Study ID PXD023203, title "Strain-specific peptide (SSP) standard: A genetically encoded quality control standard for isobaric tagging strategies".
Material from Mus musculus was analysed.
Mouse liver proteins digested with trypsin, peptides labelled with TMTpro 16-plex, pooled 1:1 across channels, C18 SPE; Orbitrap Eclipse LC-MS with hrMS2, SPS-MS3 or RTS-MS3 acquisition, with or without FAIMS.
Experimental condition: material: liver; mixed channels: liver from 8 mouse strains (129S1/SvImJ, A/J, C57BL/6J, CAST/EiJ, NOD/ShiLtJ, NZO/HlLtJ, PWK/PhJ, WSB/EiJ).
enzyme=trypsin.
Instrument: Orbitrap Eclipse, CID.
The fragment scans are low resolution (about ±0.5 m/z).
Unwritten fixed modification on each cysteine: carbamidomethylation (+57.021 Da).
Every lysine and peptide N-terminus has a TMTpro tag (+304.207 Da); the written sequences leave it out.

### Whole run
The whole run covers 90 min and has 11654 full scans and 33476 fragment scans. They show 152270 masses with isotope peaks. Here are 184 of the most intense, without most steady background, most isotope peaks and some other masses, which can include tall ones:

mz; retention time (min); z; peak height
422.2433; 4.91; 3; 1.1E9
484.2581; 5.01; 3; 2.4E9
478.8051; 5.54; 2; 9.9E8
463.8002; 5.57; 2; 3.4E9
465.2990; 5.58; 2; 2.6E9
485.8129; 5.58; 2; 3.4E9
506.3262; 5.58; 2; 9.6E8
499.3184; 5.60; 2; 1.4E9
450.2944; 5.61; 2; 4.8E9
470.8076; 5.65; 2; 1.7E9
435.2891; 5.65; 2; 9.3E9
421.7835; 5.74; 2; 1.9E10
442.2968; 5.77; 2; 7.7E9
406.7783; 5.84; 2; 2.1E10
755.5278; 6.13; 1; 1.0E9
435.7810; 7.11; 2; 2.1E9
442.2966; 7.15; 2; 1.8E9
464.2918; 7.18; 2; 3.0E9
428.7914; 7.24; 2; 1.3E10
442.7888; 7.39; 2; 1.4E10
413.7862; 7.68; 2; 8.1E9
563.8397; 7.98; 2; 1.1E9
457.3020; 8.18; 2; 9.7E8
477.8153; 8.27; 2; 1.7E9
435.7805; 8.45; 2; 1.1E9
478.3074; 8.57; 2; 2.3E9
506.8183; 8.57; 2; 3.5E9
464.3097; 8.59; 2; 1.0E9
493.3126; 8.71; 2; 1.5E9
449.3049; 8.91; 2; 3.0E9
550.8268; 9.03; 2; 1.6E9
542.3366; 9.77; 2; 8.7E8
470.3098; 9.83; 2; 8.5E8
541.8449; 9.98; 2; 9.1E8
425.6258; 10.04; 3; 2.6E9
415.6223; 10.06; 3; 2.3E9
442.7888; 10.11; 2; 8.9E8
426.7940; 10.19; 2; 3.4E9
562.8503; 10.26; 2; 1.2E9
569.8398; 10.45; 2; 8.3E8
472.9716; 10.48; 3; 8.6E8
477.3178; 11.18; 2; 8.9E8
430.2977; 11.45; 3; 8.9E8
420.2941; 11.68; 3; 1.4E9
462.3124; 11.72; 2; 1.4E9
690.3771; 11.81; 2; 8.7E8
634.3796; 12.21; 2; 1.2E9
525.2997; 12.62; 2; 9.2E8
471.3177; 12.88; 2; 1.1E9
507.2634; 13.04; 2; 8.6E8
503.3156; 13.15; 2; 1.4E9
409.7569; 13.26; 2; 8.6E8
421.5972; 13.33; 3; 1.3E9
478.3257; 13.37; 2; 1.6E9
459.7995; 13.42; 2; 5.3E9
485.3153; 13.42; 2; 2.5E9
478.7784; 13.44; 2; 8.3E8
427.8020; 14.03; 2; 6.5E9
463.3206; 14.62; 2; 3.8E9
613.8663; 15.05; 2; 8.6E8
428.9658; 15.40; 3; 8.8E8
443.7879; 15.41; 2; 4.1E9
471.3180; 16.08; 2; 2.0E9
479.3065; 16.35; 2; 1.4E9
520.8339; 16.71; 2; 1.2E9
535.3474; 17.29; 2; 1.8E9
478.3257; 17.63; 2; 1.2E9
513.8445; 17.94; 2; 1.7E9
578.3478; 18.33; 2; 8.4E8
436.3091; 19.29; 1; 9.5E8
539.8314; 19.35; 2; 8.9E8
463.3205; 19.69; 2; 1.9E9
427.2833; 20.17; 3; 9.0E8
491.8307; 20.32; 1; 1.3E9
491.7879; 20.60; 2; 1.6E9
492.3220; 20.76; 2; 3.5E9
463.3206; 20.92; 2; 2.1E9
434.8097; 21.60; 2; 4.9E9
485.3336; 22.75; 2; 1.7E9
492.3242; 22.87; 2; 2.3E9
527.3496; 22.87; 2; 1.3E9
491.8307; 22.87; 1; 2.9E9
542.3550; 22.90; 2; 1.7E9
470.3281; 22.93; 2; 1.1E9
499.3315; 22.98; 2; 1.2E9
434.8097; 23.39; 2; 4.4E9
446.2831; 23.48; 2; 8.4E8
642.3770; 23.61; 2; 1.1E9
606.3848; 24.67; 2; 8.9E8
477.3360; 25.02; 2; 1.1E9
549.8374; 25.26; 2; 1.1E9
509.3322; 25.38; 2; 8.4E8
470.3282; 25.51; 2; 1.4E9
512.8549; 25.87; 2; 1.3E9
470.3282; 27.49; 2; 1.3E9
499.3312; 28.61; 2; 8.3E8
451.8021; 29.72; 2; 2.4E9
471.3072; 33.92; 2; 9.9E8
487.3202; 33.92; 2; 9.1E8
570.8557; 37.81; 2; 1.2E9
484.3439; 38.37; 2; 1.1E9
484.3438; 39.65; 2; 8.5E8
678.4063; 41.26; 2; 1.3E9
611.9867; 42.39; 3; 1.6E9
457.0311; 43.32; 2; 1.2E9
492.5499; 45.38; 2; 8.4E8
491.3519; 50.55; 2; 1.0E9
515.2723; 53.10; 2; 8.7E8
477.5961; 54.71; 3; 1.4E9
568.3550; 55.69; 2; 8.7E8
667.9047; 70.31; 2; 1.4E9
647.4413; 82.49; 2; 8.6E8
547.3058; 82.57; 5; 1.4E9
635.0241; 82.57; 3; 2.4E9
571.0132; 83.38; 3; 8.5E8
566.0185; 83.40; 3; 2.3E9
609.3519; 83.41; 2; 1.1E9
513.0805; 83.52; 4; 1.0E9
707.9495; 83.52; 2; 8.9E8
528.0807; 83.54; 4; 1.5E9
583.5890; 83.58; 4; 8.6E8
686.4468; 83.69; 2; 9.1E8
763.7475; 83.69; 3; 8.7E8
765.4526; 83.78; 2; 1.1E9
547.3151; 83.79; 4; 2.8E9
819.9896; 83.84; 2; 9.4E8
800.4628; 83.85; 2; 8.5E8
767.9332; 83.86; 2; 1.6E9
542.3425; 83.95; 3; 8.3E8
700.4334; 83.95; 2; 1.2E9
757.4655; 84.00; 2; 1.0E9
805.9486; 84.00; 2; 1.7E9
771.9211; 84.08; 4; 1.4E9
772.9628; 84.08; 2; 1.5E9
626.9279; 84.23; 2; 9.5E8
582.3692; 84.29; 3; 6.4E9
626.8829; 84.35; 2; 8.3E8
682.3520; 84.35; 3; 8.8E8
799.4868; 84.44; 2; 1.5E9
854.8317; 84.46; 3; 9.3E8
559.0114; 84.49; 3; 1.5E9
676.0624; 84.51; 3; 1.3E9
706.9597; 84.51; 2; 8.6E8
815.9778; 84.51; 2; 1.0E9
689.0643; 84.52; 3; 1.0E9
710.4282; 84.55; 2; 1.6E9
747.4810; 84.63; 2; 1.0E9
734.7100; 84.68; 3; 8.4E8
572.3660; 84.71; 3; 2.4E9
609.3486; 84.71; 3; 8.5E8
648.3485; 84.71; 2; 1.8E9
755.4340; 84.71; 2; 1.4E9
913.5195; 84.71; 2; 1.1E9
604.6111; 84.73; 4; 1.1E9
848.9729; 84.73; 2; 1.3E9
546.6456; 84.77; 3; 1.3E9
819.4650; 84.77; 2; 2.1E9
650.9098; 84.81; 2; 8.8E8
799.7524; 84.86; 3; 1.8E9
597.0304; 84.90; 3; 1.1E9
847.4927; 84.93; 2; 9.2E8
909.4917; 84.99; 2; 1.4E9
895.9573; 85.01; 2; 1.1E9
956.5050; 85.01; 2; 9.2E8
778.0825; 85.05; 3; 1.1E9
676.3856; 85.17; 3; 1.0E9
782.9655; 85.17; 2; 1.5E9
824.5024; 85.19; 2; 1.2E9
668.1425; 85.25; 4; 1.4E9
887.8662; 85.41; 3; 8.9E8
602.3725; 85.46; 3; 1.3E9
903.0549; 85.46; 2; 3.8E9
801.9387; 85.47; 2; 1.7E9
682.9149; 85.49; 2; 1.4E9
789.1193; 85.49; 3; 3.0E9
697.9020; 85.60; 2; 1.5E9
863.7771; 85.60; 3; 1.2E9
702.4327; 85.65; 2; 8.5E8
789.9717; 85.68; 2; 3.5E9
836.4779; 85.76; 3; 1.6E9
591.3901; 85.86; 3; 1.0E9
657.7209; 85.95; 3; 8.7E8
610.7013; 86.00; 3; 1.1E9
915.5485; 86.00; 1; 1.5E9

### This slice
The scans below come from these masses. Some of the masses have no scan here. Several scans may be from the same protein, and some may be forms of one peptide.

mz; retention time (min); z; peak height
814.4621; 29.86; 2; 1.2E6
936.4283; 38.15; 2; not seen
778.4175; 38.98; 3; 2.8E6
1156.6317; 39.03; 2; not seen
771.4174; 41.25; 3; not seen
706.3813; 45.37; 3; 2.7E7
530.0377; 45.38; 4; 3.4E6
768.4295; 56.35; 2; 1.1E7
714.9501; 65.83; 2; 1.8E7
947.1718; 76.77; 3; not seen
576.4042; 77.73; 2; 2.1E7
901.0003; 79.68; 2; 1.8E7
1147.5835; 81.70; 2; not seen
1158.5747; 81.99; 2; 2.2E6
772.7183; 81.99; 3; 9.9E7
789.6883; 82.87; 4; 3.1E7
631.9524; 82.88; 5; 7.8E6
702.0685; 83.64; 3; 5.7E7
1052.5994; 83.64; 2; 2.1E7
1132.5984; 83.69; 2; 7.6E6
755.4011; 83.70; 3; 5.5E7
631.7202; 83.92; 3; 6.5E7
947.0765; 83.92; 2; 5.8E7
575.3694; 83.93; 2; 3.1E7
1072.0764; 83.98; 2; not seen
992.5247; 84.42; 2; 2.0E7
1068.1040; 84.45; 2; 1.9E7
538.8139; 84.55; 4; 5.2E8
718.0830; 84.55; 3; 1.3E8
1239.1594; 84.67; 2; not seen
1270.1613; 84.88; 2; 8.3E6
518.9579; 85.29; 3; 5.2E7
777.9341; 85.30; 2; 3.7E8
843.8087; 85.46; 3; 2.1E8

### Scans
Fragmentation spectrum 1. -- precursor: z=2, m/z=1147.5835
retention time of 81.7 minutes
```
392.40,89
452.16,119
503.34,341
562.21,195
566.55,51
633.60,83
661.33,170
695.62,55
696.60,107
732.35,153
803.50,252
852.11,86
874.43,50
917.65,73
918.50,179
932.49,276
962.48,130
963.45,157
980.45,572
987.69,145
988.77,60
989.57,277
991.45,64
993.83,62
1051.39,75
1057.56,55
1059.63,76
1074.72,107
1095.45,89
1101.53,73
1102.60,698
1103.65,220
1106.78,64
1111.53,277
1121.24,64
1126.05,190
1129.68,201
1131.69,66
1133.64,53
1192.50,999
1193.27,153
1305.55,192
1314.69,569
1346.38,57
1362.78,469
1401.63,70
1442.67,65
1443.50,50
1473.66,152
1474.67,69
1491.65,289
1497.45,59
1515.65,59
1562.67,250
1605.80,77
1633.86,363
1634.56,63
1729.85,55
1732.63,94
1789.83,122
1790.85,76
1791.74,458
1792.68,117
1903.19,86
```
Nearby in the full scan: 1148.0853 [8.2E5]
Proposed sequence: SLGVAAEGLPDQYADGEAAR
ID confidence: very strong, 99%
Source protein: Glycine N-methyltransferase (Gnmt, Q9QXF8)
Explained peaks:
y11	1192.50
b9	1102.60
y9	980.45
b11	1314.69
y13	1362.78
b15	1791.74
y16	1633.86
y5	503.34
y14	1491.65
b8	989.57
b7	932.49
b6	803.50
y15	1562.67
b9 isotope	1103.65
b3	562.21
y12	1305.55
b4	661.33
y9-NH3	963.45
b5	732.35
y14-H2O	1473.66
y9-H2O	962.48
y18	1789.83
b15 isotope	1792.68
a9	1074.72
y10	1095.45
b1	392.40
b13	1605.80
y18 isotope	1790.85
b12	1442.67
b12 isotope	1443.50

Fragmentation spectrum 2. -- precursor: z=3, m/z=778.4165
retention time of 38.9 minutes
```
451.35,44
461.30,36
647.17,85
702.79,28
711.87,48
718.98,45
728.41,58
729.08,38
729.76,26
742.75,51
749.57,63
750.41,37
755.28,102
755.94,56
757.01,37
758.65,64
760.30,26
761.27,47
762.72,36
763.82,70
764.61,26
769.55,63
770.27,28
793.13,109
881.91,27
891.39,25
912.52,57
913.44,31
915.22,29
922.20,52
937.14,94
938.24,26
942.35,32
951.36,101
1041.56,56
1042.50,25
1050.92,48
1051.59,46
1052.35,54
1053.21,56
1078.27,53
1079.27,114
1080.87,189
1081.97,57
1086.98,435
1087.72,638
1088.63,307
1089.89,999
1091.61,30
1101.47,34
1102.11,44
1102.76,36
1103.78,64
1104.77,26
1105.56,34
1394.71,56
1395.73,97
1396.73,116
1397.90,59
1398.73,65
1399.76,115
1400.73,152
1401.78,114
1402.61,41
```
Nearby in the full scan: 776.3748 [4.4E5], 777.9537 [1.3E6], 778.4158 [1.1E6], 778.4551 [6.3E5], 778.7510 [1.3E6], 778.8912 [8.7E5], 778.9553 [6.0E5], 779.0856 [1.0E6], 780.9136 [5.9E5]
Proposed sequence: no confident match

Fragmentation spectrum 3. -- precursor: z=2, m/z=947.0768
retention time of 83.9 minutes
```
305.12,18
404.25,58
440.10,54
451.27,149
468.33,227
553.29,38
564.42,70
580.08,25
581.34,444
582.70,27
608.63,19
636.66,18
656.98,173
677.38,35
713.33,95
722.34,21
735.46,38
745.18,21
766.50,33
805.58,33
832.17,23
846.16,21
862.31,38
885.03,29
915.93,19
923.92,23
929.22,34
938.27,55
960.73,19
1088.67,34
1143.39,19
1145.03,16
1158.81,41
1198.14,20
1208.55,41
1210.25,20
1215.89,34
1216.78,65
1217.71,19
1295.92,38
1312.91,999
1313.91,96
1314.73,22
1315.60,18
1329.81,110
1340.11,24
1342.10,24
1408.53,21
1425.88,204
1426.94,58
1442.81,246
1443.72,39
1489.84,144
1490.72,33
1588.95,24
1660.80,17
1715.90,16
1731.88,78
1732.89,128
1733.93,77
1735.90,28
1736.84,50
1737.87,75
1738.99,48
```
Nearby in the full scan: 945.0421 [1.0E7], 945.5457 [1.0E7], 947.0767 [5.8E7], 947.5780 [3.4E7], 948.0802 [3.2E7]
Proposed sequence: YLPGPQQQIIK
ID confidence: very strong, 99%
Source protein: Cytochrome P450 2A12 (Cyp2a12, P56593)
Explained peaks:
y9	1312.91
b2	581.34
b10	1442.81
b1	468.33
y10	1425.88
y9 2+	656.98
y1	451.27
b9	1329.81
y9 isotope	1313.91
y10 2+	713.33
y2	564.42
b8	1216.78
y10 isotope	1426.94
precursor-H2O 2+	938.27
y7	1158.81
b10 isotope	1443.72
a2	553.29
y9-NH3	1295.92
b4	735.46
y3	677.38
y8	1215.89
b7	1088.67
y4	805.58
y7 2+	580.08
b8 isotope	1217.71
b6	960.73

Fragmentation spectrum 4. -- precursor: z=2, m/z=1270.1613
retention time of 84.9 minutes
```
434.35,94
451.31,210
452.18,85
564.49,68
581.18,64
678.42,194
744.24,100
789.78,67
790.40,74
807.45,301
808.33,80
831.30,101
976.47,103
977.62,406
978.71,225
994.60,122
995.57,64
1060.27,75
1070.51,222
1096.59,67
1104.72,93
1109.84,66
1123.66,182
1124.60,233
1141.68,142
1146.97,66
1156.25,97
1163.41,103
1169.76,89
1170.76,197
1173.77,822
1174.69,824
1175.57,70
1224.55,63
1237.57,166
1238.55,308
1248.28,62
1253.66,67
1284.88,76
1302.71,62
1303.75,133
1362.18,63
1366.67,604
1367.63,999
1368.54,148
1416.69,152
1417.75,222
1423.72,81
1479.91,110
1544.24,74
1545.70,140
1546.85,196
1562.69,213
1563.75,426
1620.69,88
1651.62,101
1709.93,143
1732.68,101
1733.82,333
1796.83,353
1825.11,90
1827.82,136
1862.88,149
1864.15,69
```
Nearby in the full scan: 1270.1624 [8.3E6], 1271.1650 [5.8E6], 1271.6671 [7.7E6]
Proposed sequence: EFYSYENEPVGIENLK
ID confidence: very strong, 99%
Source protein: Microsomal triglyceride transfer protein large subunit (Mttp, O08601)
Explained peaks:
y8	1173.77
b8	1366.67
y6	977.62
y4	807.45
y6 isotope	978.71
b10	1562.69
y1	451.31
y3	678.42
b6	1123.66
b7	1237.57
y10	1416.69
b10-NH3 or y11	1545.70
b5	994.60
b5-H2O	976.47
b4	831.30
b3	744.24
b1	434.35
y1 isotope	452.18
y4 isotope	808.33
y9-H2O	1284.88
y4-NH3	790.40
y2	564.49
b5 isotope	995.57
b2	581.18
y9	1302.71

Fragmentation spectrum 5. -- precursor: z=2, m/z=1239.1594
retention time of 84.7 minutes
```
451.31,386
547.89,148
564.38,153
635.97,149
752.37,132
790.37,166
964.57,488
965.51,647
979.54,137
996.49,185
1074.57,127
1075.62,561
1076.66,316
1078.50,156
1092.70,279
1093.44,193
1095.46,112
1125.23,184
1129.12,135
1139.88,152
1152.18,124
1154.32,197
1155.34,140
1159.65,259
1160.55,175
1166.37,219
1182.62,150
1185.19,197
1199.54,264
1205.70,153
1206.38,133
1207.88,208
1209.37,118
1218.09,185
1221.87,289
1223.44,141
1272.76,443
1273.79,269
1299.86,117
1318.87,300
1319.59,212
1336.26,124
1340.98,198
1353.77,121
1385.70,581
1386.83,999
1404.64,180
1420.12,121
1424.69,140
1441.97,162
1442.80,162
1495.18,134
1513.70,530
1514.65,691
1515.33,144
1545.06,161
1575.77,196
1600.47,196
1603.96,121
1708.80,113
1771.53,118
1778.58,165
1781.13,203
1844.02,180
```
Proposed sequence: GGETSEMYLIQPDTSIK
ID confidence: very strong, 99%
Source protein: Fibrinogen beta chain (Fgb, Q8K0E8)
Explained peaks:
y14 2+	965.51
b10	1385.70
y7-NH3	1075.62
b11	1513.70
y6	964.57
b9	1272.76
y1	451.31
y7-NH3 isotope	1076.66
y9	1318.87
y7	1092.70
b9 isotope	1273.79
b8	1159.65
b7	996.49
b8 isotope	1160.55
y8	1205.70
y2	564.38
y7-H2O	1074.57
b13-NH3	1708.80

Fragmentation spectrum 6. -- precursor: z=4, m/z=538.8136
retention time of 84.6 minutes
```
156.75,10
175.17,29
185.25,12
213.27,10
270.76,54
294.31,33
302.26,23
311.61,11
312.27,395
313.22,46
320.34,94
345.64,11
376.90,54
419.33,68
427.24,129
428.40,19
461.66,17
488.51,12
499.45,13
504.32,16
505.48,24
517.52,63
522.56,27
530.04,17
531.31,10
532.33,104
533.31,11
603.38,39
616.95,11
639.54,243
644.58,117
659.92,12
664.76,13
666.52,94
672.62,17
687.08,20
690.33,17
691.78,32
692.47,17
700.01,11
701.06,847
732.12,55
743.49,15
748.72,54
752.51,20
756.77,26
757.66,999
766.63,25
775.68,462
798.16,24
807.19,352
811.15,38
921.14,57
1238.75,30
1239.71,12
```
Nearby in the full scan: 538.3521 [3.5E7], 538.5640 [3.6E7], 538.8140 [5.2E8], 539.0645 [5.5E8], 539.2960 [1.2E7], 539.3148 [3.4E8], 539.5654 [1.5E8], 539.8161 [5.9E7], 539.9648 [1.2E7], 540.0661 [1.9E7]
Proposed sequence: NIASMVRPGGLLVIDHR
ID confidence: very strong, 99%
Source protein: Glycine N-methyltransferase (Gnmt, Q9QXF8)
Explained peaks:
b12 2+	757.66
b11 2+	701.06
y14 2+	775.68
y2	312.27
b13 2+	807.19
y5	639.54
y3	427.24
b10 2+	644.58
b2	532.33
y12 2+	666.52
y5 2+	320.34
b1	419.33
y14 3+	517.52
b15 2+	921.14
y13 2+	732.12
b12-H2O 2+	748.72
y4 2+	270.76
y6 2+	376.90
b3	603.38
y15 2+	811.15
y2-H2O	294.31
y1	175.17
y14-H2O 2+	766.63
b13-H2O 2+	798.16
y6	752.51
y3 isotope	428.40
b2 isotope	533.31

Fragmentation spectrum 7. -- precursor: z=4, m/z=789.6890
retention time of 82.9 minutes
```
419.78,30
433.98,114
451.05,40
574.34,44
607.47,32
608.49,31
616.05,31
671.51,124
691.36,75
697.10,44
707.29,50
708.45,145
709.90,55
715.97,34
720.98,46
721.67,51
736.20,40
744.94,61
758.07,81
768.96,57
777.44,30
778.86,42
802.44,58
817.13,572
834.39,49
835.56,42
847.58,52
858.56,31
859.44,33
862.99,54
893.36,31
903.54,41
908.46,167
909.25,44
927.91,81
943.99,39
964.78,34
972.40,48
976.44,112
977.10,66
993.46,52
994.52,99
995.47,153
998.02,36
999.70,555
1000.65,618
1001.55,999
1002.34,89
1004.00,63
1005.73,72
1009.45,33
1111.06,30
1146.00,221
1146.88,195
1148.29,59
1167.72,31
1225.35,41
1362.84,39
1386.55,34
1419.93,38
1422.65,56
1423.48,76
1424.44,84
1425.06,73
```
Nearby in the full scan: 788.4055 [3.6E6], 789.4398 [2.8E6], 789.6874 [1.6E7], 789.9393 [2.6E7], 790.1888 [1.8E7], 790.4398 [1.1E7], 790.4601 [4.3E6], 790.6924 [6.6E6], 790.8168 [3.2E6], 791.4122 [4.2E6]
Proposed sequence: EKPSYQVINWRPPEDQEK
ID confidence: very strong, 99%
Source protein: UDP-glucuronosyltransferase 3A2 (Ugt3a2, Q8JZZ0)
Explained peaks:
b15 3+	817.13
y16 2+	1146.00
y17 3+ or y12 2+	908.46
y3	708.45
b6 2+	671.51
b2 2+	433.98
b10 2+	927.91
b11 2+	1005.73
y9 2+	744.94
y11 2+	858.56

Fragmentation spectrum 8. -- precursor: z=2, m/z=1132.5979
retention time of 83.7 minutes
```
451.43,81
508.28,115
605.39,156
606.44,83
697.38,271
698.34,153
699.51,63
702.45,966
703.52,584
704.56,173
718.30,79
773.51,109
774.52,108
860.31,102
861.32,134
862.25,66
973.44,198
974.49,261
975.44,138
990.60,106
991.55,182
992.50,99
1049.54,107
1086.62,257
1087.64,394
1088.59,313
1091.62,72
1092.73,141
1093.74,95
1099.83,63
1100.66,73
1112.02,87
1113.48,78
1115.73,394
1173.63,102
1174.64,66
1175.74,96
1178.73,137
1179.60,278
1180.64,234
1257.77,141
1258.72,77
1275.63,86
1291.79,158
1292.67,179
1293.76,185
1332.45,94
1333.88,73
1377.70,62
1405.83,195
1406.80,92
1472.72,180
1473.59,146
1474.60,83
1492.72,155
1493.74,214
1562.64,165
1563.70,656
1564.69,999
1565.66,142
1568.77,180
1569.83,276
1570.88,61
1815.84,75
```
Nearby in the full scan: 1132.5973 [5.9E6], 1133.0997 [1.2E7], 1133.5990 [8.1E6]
Proposed sequence: NYDYILSTGCAPPGK
ID confidence: very strong, 99%
Source protein: Glycine N-methyltransferase (Gnmt, Q9QXF8)
Explained peaks:
y4	702.45
b3	697.38
b6	1086.62
b5	973.44
b11	1562.64
y10	1291.79
y3	605.39
b3 isotope	698.34
y9	1178.73
y2	508.28
y5	773.51
y7	990.60
b7	1173.63
b4	860.31
y3 isotope	606.44
y1	451.43
y8	1091.62
b7 isotope	1174.64

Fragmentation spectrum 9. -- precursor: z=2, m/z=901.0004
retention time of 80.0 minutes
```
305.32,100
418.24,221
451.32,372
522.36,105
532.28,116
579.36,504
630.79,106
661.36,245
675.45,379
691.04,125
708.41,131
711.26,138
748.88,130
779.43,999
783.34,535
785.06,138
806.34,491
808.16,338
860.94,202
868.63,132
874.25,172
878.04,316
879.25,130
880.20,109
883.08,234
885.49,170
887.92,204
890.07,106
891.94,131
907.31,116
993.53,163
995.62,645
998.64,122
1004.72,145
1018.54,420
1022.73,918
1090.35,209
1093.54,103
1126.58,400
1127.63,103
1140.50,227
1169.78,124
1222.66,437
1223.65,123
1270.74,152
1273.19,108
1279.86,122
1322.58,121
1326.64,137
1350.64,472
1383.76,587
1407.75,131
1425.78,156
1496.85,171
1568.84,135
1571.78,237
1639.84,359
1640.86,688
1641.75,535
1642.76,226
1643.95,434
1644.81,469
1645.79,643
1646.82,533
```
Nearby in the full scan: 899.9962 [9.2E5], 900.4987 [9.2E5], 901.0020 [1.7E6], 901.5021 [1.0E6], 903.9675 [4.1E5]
Proposed sequence: IGGEFVDAEGAK
ID confidence: very strong, 99%
Source protein: Cytosolic 10-formyltetrahydrofolate dehydrogenase (Aldh1l1, Q8R0Y6)
Explained peaks:
y5	779.43
y11	1383.76
y3	579.36
b11	1350.64
b9	1222.66
y1	451.32
b4	661.36
y8	1140.50
b1	418.24
y7	993.53
y10	1326.64
precursor-H2O 2+	891.94
y4	708.41
b9 isotope	1223.65
b3	532.28
y2	522.36
b8	1093.54

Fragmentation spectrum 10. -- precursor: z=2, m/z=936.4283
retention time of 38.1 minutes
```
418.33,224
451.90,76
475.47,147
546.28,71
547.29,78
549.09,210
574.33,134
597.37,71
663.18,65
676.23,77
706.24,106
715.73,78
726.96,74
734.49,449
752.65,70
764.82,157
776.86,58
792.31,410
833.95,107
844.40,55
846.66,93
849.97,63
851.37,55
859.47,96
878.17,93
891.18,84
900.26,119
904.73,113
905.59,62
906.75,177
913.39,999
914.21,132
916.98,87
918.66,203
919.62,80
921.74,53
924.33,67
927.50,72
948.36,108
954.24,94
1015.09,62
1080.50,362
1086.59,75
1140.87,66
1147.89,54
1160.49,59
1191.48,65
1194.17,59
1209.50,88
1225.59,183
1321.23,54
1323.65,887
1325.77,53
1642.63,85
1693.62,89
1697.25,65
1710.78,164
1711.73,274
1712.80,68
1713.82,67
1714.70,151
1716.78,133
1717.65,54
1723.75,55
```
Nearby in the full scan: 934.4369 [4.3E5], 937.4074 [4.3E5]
Proposed sequence: EDNEGVYNGS(+27.99)WGGR
ID confidence: strong, 85%
Source protein: Alpha-aminoadipic semialdehyde dehydrogenase (Aldh7a1, Q9DBF1)
Explained peaks:
y12	1323.65
b4	792.31
y10	1080.50
b2	549.09
b8	1225.59
y4	475.47
b6	948.36
y11	1209.50
precursor-H2O 2+	927.50
y8	924.33
b3	663.18
y11-H2O	1191.48

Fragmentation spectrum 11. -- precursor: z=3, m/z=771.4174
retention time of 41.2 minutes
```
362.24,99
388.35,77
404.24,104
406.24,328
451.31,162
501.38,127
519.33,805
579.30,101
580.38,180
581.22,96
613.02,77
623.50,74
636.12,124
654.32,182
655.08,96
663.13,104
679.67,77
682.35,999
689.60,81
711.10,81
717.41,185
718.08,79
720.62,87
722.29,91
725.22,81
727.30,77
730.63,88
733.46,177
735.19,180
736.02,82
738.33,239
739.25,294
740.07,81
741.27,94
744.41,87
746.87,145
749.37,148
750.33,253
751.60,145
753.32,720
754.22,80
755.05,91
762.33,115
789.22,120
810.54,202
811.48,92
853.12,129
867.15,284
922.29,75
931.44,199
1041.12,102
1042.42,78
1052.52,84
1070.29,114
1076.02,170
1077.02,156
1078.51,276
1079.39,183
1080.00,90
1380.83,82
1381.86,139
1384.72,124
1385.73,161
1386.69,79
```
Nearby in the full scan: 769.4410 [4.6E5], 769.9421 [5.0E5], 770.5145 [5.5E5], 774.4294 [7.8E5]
Proposed sequence: RPQPEEGATYEGIQ(+0.98)K
ID confidence: weak, 55%
Source protein: Cytosolic 10-formyltetrahydrofolate dehydrogenase (Aldh1l1, Q8R0Y6), if the peptide is right
Explained peaks:
b13 2+	867.15
y4	750.33
b12 2+	810.54
b14 2+	931.44
b10 2+	717.41
y2	580.38
y4-NH3	733.46
y1	451.31
y6	1042.42
b14-H2O 2+	922.29

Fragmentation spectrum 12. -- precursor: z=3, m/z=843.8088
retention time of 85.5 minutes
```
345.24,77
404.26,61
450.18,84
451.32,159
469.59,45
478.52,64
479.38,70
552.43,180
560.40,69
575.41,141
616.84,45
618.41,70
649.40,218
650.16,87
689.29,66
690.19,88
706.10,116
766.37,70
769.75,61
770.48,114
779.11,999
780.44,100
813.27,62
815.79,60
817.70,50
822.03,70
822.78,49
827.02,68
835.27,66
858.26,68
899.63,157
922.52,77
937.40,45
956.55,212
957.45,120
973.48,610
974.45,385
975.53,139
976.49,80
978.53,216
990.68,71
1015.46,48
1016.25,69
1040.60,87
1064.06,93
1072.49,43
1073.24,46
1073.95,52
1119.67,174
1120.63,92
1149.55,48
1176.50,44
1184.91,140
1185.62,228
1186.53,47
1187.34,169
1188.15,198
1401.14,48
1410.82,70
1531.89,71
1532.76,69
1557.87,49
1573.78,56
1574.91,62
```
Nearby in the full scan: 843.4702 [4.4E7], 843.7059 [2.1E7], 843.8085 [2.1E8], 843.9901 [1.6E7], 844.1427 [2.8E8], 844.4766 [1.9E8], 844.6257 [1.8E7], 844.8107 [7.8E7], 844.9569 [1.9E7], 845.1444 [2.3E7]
Proposed sequence: VGNPWDPNILYGPLHTK
ID confidence: very strong, 99%
Source protein: Alpha-aminoadipic semialdehyde dehydrogenase (Aldh7a1, Q9DBF1)
Explained peaks:
y11 2+	779.11
b6	973.48
b6 isotope	974.45
b9 2+	649.40
y14 2+	978.53
y6 or b6-NH3	956.55
y2	552.43
y7	1119.67
y1	451.32
y5	899.63
b3	575.41
b10 2+	706.10
y16 2+	1064.06
y7 isotope	1120.63
y5 2+	450.18
y3 2+	345.24
b10	1410.82
y7 2+	560.40
b11 isotope	1574.91
b1	404.26
b11	1573.78
y8 2+	616.84

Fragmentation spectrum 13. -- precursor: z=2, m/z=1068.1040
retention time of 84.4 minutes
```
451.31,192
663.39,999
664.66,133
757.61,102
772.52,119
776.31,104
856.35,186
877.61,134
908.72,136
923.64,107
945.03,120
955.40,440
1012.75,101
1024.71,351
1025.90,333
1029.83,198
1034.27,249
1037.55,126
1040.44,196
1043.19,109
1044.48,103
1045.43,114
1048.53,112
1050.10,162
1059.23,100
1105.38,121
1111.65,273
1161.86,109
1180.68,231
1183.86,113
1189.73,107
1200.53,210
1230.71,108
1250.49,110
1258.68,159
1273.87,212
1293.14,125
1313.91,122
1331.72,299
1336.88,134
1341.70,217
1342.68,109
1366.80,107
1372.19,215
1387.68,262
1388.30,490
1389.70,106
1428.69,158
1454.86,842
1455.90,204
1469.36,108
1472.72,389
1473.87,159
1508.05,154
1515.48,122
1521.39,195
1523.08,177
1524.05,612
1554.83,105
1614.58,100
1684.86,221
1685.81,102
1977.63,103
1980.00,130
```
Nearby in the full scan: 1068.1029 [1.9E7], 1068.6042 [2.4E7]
Proposed sequence: EGHEVVGVFTIPDK
ID confidence: very strong, 99%
Source protein: Cytosolic 10-formyltetrahydrofolate dehydrogenase (Aldh1l1, Q8R0Y6)
Explained peaks:
y3	663.39
b11-H2O	1454.86
b6	955.40
b11	1472.72
y6	1024.71
a10	1331.72
b8	1111.65
y8	1180.68
b13	1684.86
b10-H2O	1341.70
b11-H2O isotope	1455.90
y1	451.31
b5	856.35
b9	1258.68
b11 isotope	1473.87
y11	1508.05
y5	877.61
b10-H2O isotope	1342.68
a9	1230.71
y4	776.31
b4	757.61
b13 isotope	1685.81
precursor-H2O 2+	1059.23

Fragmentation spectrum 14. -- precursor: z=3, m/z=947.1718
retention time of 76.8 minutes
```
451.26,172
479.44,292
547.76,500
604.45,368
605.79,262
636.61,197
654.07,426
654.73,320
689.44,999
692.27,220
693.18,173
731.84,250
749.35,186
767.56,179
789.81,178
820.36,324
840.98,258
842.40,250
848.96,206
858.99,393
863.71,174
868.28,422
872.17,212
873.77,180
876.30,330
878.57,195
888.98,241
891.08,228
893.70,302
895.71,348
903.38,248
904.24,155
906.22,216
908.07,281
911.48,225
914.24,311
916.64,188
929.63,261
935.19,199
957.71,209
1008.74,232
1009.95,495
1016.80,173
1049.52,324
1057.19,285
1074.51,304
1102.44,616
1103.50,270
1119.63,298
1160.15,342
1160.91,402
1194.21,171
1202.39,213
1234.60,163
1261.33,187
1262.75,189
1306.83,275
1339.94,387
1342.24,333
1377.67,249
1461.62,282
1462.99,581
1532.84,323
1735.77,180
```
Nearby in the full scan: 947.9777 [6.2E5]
Proposed sequence: YSPAYAHLVAPGEEGATGAGPSK via the M+1 peak
ID confidence: strong, 85%
Source protein: Peroxisomal targeting signal 1 receptor (Pex5, O09012)
Explained peaks:
b10 2+	689.44
b20 2+	1102.44
b7 2+	547.76
b17 2+	1009.95
b8 2+	604.45
b14 2+	895.71
y6	820.36
y9	1049.52
y14	1532.84
y11 2+	654.73
b19 2+	1074.51
b6 2+	479.44
y13	1461.62
b9	1306.83
y13 2+	731.84
b10	1377.67
y7-H2O	903.38
y4	692.27
y1	451.26
y7-H2O isotope	904.24

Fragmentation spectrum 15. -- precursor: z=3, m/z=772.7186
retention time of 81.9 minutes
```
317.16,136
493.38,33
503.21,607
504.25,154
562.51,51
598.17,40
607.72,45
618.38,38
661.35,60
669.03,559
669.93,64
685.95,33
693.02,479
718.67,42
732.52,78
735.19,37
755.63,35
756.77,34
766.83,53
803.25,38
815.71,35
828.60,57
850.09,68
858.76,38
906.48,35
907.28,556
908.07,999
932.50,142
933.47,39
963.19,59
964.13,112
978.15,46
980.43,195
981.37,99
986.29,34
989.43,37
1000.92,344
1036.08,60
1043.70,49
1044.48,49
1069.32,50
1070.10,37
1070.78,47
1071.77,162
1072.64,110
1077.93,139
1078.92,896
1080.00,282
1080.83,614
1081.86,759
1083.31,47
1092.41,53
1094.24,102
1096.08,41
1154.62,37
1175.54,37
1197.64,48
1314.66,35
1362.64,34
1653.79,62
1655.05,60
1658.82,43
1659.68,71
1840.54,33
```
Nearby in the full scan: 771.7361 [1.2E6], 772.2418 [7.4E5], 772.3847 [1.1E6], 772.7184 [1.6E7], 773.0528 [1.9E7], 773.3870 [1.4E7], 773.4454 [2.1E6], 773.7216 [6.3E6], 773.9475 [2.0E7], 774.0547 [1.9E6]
Against scan 1, the neutral mass is about 21.98 Da heavier. Shared peaks include that scan's b4, b5, b7, b8, y5 and y9.
Proposed sequence: SLGVAAEGLPDQYADGEAAR with a sodium ion in place of a proton (+21.982 Da); the site is not settled
ID confidence: strong, 90%
Source protein: Glycine N-methyltransferase (Gnmt, Q9QXF8)
Explained peaks:
y5	503.21
b11 2+	669.03
b15 2+	907.28
y13 2+	693.02
b17 2+	1000.92
y9	980.43
b19 2+	1071.77
y5 isotope	504.25
b7	932.50
y3	317.16
y9 isotope	981.37
b5	732.52
b14 2+	850.09
b18 2+	1036.08
b4	661.35
y19 2+	963.19
y16 2+	828.60
y11 2+	607.72
b7 isotope	933.47
y6	618.38
b8	989.43
y18 2+	906.48

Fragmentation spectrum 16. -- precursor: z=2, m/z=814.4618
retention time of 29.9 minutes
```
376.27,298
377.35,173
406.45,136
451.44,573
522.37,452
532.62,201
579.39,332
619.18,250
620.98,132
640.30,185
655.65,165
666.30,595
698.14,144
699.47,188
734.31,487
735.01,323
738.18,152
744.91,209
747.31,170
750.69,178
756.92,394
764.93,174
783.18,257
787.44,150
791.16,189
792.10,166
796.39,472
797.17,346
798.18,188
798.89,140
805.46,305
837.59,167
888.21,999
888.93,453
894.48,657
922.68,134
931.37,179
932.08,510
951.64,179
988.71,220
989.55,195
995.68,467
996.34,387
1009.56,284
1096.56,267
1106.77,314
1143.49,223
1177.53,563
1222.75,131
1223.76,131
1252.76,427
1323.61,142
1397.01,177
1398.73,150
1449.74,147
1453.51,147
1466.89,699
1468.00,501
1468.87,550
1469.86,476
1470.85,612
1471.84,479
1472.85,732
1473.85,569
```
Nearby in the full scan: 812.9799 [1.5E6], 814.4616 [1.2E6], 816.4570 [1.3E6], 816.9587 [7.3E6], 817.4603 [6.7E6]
Proposed sequence: AGVSDGSEVAK
ID confidence: very strong, 99%
Source protein: Adenosine 5'-monophosphoramidase HINT2 (Hint2, Q9D0S9)
Explained peaks:
y6	894.48
y1	451.44
b10	1177.53
b5	734.31
y2	522.37
y10	1252.76
precursor-H2O 2+	805.46
b1	376.27
y7	1009.56
y8	1096.56
b4	619.18
y4	750.69
y5	837.59

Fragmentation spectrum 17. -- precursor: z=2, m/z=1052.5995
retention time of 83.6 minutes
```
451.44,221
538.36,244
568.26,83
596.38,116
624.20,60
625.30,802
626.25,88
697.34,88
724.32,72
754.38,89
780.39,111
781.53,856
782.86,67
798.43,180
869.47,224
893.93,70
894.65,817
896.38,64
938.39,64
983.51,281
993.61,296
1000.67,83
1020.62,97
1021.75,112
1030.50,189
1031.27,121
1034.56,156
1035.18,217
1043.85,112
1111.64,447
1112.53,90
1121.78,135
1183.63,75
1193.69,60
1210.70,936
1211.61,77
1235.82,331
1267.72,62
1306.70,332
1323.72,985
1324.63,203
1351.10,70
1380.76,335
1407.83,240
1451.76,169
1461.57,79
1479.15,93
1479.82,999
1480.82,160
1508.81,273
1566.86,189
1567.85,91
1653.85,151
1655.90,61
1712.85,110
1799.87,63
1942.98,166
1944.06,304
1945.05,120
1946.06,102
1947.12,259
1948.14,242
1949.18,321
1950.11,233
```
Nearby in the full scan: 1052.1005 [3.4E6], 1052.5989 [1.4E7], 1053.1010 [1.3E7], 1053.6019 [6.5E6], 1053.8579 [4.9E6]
Proposed sequence: SGFTTANQVLGVSSK
ID confidence: very strong, 99%
Source protein: Microsomal triglyceride transfer protein large subunit (Mttp, O08601)
Explained peaks:
b12	1479.82
b10	1323.72
b9	1210.70
y5	781.53
y6	894.65
y3	625.30
b8	1111.64
b11	1380.76
y10	1306.70
y9	1235.82
y7	993.61
b7	983.51
y12	1508.81
y2	538.36
y11	1407.83
b6	869.47
y1	451.44
b10 isotope	1324.63
b13	1566.86
b5	798.43
b12 isotope	1480.82
b14	1653.85
y8	1121.78
b3	596.38
precursor-H2O 2+	1043.85
b5-H2O	780.39
y14	1712.85
b13 isotope	1567.85
b8 isotope	1112.53
y3 isotope	626.25
b4	697.34
a3	568.26
b9 isotope	1211.61
y4	724.32
y13	1655.90
b9-NH3	1193.69

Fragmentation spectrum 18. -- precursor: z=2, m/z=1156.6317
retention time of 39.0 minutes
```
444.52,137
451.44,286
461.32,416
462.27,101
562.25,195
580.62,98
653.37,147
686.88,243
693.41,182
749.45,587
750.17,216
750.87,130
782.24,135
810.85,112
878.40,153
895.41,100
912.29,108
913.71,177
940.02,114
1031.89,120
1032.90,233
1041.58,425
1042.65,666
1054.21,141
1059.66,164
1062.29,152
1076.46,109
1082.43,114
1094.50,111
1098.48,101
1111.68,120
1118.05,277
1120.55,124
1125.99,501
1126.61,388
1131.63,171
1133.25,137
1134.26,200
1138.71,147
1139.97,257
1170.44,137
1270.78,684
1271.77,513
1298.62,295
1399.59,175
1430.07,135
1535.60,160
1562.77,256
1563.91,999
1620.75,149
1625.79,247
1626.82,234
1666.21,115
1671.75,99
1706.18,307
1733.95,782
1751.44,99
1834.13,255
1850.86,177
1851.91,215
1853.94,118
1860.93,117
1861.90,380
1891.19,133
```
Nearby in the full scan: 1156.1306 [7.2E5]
Proposed sequence: RPQPEEGATYEGIQK via the M+1 peak
ID confidence: moderate, 80%
Runners-up: RPQ(+0.98)PEEGATYEGIQK - very weak, 20%
Source protein: Cytosolic 10-formyltetrahydrofolate dehydrogenase (Aldh1l1, Q8R0Y6)
Explained peaks under the best match:
y9	1270.78
y4	749.45
y9 isotope	1271.77
y6 or b6	1041.58
b1	461.32
y1	451.44
b11	1562.77
y12	1625.79
y12 isotope	1626.82
y14 isotope	1851.91
y14	1850.86
y5	878.40
b14	1860.93
b1 isotope	462.27
b7	1098.48
b5-NH3	895.41

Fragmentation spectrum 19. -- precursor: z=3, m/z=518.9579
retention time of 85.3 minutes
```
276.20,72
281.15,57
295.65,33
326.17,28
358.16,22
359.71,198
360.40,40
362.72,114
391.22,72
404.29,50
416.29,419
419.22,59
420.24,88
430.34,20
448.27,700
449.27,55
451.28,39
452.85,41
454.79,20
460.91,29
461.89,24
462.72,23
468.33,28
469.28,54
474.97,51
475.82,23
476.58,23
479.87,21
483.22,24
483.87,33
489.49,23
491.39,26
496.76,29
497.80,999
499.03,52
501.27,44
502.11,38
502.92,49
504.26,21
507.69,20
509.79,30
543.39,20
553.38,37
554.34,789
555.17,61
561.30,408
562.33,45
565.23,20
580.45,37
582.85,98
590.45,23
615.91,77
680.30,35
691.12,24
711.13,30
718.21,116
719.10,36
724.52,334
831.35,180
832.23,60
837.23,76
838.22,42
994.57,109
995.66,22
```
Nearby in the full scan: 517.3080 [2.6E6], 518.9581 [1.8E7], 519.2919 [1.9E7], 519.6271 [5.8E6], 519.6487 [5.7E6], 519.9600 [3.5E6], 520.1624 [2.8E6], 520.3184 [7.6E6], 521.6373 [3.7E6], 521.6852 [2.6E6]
Proposed sequence: VWQLYIGDTR
ID confidence: very strong, 99%
Source protein: Glycine N-methyltransferase (Gnmt, Q9QXF8)
Explained peaks:
b5 2+	497.80
b6 2+	554.34
y4	448.27
b4 2+	416.29
y5	561.30
y6	724.52
b3 2+	359.71
b4	831.35
b3	718.21
y6 2+	362.72
b5	994.57
b7 2+	582.85
y2	276.20
y3	391.22
b4 isotope	832.23
y7 2+	419.22
y5 2+	281.15
y4 isotope	449.27
b1	404.29
b3 isotope	719.10
y8 2+	483.22
b2	590.45
b5 isotope	995.66

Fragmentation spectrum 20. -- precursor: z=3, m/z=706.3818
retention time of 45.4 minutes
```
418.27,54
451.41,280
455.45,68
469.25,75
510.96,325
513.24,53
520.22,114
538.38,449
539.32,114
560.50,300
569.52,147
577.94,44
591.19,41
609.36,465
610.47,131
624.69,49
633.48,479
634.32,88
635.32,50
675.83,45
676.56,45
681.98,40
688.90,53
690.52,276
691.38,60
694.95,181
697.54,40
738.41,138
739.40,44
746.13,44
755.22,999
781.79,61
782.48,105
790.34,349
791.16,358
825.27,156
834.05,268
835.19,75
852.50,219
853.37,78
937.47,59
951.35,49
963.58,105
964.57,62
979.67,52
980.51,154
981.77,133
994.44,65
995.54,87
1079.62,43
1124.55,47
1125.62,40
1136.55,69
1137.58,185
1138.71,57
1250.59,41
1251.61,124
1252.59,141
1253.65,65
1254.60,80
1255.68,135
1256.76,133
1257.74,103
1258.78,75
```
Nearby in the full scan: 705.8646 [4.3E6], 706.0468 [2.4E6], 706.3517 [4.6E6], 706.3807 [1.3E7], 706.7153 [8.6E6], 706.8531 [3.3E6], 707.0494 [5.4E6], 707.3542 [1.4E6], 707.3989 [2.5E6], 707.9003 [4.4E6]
Proposed sequence: AHYGGFTVQNEASK
ID confidence: very strong, 99%
Source protein: Fibrinogen beta chain (Fgb, Q8K0E8)
Explained peaks:
b11 2+	755.22
b9 2+	633.48
y3	609.36
y2	538.38
b12 2+ or b5	790.34
b7-H2O 2+	510.96
b8-H2O 2+	560.50
y1	451.41
b10 2+	690.52
b13 2+	834.05
y5	852.50
b8	1137.58
y6	980.51
b8 2+	569.52
y4	738.41
y3 isotope	610.47
y2 isotope	539.32
b7 2+	520.22
y6-NH3	963.58
y5 isotope	853.37
b6 2+	469.25
y6-NH3 isotope	964.57
b6	937.47
b8 isotope	1138.71
b2	513.24
y4 isotope	739.40
y7	1079.62

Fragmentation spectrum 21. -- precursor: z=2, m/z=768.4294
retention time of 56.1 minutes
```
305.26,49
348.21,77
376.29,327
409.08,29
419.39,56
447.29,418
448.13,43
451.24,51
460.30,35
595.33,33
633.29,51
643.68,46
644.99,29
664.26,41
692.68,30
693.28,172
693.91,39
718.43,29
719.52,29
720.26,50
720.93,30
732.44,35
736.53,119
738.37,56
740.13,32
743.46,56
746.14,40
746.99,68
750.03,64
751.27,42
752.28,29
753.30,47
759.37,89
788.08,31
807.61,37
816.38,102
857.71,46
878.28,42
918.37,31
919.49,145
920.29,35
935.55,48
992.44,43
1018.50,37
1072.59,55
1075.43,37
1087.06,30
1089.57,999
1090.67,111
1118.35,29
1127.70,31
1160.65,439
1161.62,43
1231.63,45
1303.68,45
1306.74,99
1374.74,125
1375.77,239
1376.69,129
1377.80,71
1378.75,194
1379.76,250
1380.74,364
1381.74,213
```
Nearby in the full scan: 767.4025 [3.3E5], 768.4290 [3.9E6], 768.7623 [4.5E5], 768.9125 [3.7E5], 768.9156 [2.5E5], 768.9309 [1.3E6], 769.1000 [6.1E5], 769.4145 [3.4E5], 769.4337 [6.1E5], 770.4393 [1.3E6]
Proposed sequence: AAPGGASPTIFSR
ID confidence: very strong, 99%
Source protein: Adenosine 5'-monophosphoramidase HINT2 (Hint2, Q9D0S9)
Explained peaks:
y11	1089.57
y12	1160.65
b2	447.29
b1	376.29
y11 isotope	1090.67
b7	816.38
precursor-H2O 2+	759.37
a1	348.21
a2	419.39
y11-NH3	1072.59
y9	935.55
b2 isotope	448.13
y12 isotope	1161.62
y10	992.44
b10	1127.70
y3	409.08

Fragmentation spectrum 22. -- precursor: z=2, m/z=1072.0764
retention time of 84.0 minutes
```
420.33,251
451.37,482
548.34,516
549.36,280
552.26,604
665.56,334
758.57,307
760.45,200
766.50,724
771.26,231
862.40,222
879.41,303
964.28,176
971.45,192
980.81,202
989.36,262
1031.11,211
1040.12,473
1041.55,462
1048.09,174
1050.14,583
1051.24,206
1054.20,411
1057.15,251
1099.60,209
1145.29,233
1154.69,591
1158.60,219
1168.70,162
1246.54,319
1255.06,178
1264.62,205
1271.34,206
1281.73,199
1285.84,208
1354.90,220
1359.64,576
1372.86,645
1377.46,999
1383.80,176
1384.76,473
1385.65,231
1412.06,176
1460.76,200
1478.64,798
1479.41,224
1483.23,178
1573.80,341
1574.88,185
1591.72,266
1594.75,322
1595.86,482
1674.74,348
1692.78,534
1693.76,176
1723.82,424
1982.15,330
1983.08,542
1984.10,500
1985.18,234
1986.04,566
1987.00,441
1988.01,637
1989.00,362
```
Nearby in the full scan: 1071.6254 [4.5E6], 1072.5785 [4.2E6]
Proposed sequence: DSTYSMSSTLTLTK
ID confidence: very strong, 99%
Source protein: Immunoglobulin kappa constant (Igkc, P01837)
Explained peaks:
b10	1377.46
b11	1478.64
y4	766.50
y10	1372.86
y2	552.26
y8	1154.69
b10-H2O	1359.64
b13	1692.78
y1	451.37
y13	1723.82
b13-H2O	1674.74
b12-H2O	1573.80
y3	665.56
b9-H2O	1246.54
y5	879.41
b12	1591.72
b6	989.36
b1	420.33
b8-H2O	1145.29
b4	771.26
y13 2+ or y5-NH3	862.40
y9	1285.84
b9	1264.62
y6	980.81
b11-H2O	1460.76
b6-H2O	971.45
b12-H2O isotope	1574.88
b13 isotope	1693.76

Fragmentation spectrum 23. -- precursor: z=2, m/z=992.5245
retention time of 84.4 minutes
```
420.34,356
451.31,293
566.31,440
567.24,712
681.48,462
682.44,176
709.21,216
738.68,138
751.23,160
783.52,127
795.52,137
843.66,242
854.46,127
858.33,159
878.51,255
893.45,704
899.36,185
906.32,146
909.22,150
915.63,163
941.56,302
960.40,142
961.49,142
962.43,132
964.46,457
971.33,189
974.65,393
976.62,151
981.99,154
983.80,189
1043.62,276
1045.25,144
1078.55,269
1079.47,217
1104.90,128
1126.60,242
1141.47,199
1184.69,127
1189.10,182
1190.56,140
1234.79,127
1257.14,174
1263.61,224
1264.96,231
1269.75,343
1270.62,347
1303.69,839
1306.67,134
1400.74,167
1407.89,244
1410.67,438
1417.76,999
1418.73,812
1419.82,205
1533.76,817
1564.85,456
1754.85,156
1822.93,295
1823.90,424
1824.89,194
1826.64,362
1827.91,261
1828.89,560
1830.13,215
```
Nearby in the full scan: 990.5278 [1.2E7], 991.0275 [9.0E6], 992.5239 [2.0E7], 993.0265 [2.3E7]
Proposed sequence: DFNPQHFLDDK
ID confidence: very strong, 99%
Source protein: Cytochrome P450 2A12 (Cyp2a12, P56593)
Explained peaks:
y9	1417.76
y8	1303.69
b10	1533.76
b2	567.24
y3 or b3	681.48
y10	1564.85
y2	566.31
b1	420.34
y5	941.56
y1	451.31
b6	1043.62
y6	1078.55
a5	878.51
y6 isotope	1079.47
precursor-H2O 2+	983.80
b9-H2O or y9-NH3	1400.74
b7	1190.56

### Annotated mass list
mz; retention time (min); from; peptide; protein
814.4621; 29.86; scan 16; AGVSDGSEVAK; Hint2
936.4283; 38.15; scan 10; EDNEGVYNGS(+27.99)WGGR; Aldh7a1
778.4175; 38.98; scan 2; unknown; -
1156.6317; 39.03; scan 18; RPQPEEGATYEGIQK via the M+1 peak (uncertain); Aldh1l1
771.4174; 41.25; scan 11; RPQPEEGATYEGIQ(+0.98)K (uncertain); Aldh1l1, if the peptide is right
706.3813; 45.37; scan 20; AHYGGFTVQNEASK; Fgb
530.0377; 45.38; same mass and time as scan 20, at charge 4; AHYGGFTVQNEASK; Fgb
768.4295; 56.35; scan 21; AAPGGASPTIFSR; Hint2
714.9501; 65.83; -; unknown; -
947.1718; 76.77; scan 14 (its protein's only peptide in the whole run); YSPAYAHLVAPGEEGATGAGPSK via the M+1 peak; Pex5 (rests on one peptide)
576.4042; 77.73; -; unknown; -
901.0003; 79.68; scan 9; IGGEFVDAEGAK; Aldh1l1
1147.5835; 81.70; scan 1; SLGVAAEGLPDQYADGEAAR; Gnmt
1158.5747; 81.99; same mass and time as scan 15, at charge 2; SLGVAAEGLPDQYADGEAAR plus a sodium ion in place of a proton (+21.982 Da), site not determined; Gnmt
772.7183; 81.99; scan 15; SLGVAAEGLPDQYADGEAAR plus a sodium ion in place of a proton (+21.982 Da), site not determined; Gnmt
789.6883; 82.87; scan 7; EKPSYQVINWRPPEDQEK; Ugt3a2
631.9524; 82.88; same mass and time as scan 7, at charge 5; EKPSYQVINWRPPEDQEK; Ugt3a2
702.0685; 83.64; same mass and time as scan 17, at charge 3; SGFTTANQVLGVSSK; Mttp
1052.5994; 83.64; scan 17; SGFTTANQVLGVSSK; Mttp
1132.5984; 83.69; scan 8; NYDYILSTGCAPPGK; Gnmt
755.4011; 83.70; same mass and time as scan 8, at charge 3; NYDYILSTGCAPPGK; Gnmt
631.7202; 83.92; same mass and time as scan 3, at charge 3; YLPGPQQQIIK; Cyp2a12
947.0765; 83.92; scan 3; YLPGPQQQIIK; Cyp2a12
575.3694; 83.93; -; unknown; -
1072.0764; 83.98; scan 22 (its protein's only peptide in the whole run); DSTYSMSSTLTLTK; Igkc (rests on one peptide)
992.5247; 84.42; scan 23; DFNPQHFLDDK; Cyp2a12
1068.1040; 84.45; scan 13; EGHEVVGVFTIPDK; Aldh1l1
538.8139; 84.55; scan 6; NIASMVRPGGLLVIDHR; Gnmt
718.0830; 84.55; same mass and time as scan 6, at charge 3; NIASMVRPGGLLVIDHR; Gnmt
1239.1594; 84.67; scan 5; GGETSEMYLIQPDTSIK; Fgb
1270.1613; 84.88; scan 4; EFYSYENEPVGIENLK; Mttp
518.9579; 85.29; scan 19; VWQLYIGDTR; Gnmt
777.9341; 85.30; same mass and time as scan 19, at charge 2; VWQLYIGDTR; Gnmt
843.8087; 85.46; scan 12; VGNPWDPNILYGPLHTK; Aldh7a1

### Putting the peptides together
- Scans 1, 6, 8, 15 and 19: 4 peptides of Glycine N-methyltransferase (Gnmt, Q9QXF8). These scans cover residues 10-39 and 160-191 of its 293 residues.
- Scans 3 and 23: 2 peptides of Cytochrome P450 2A12 (Cyp2a12, P56593). These scans cover residues 228-238 and 408-418 of its 492 residues.
- Scans 4 and 17: 2 peptides of Microsomal triglyceride transfer protein large subunit (Mttp, O08601). These scans cover residues 134-149 and 199-213 of its 894 residues.
- Scans 5 and 20: 2 peptides of Fibrinogen beta chain (Fgb, Q8K0E8). These scans cover residues 238-254 and 344-357 of its 481 residues.
- Scans 9, 13 and 18: 3 peptides of Cytosolic 10-formyltetrahydrofolate dehydrogenase (Aldh1l1, Q8R0Y6). These scans cover residues 22-35, 191-205 and 426-437 of its 902 residues. Scan 11 may belong here too.
- Scans 10 and 12: 2 peptides of Alpha-aminoadipic semialdehyde dehydrogenase (Aldh7a1, Q9DBF1). These scans cover residues 49-62 and 359-375 of its 539 residues.
- Scans 16 and 21: 2 peptides of Adenosine 5'-monophosphoramidase HINT2 (Hint2, Q9D0S9). These scans cover residues 32-42 and 46-58 of its 163 residues.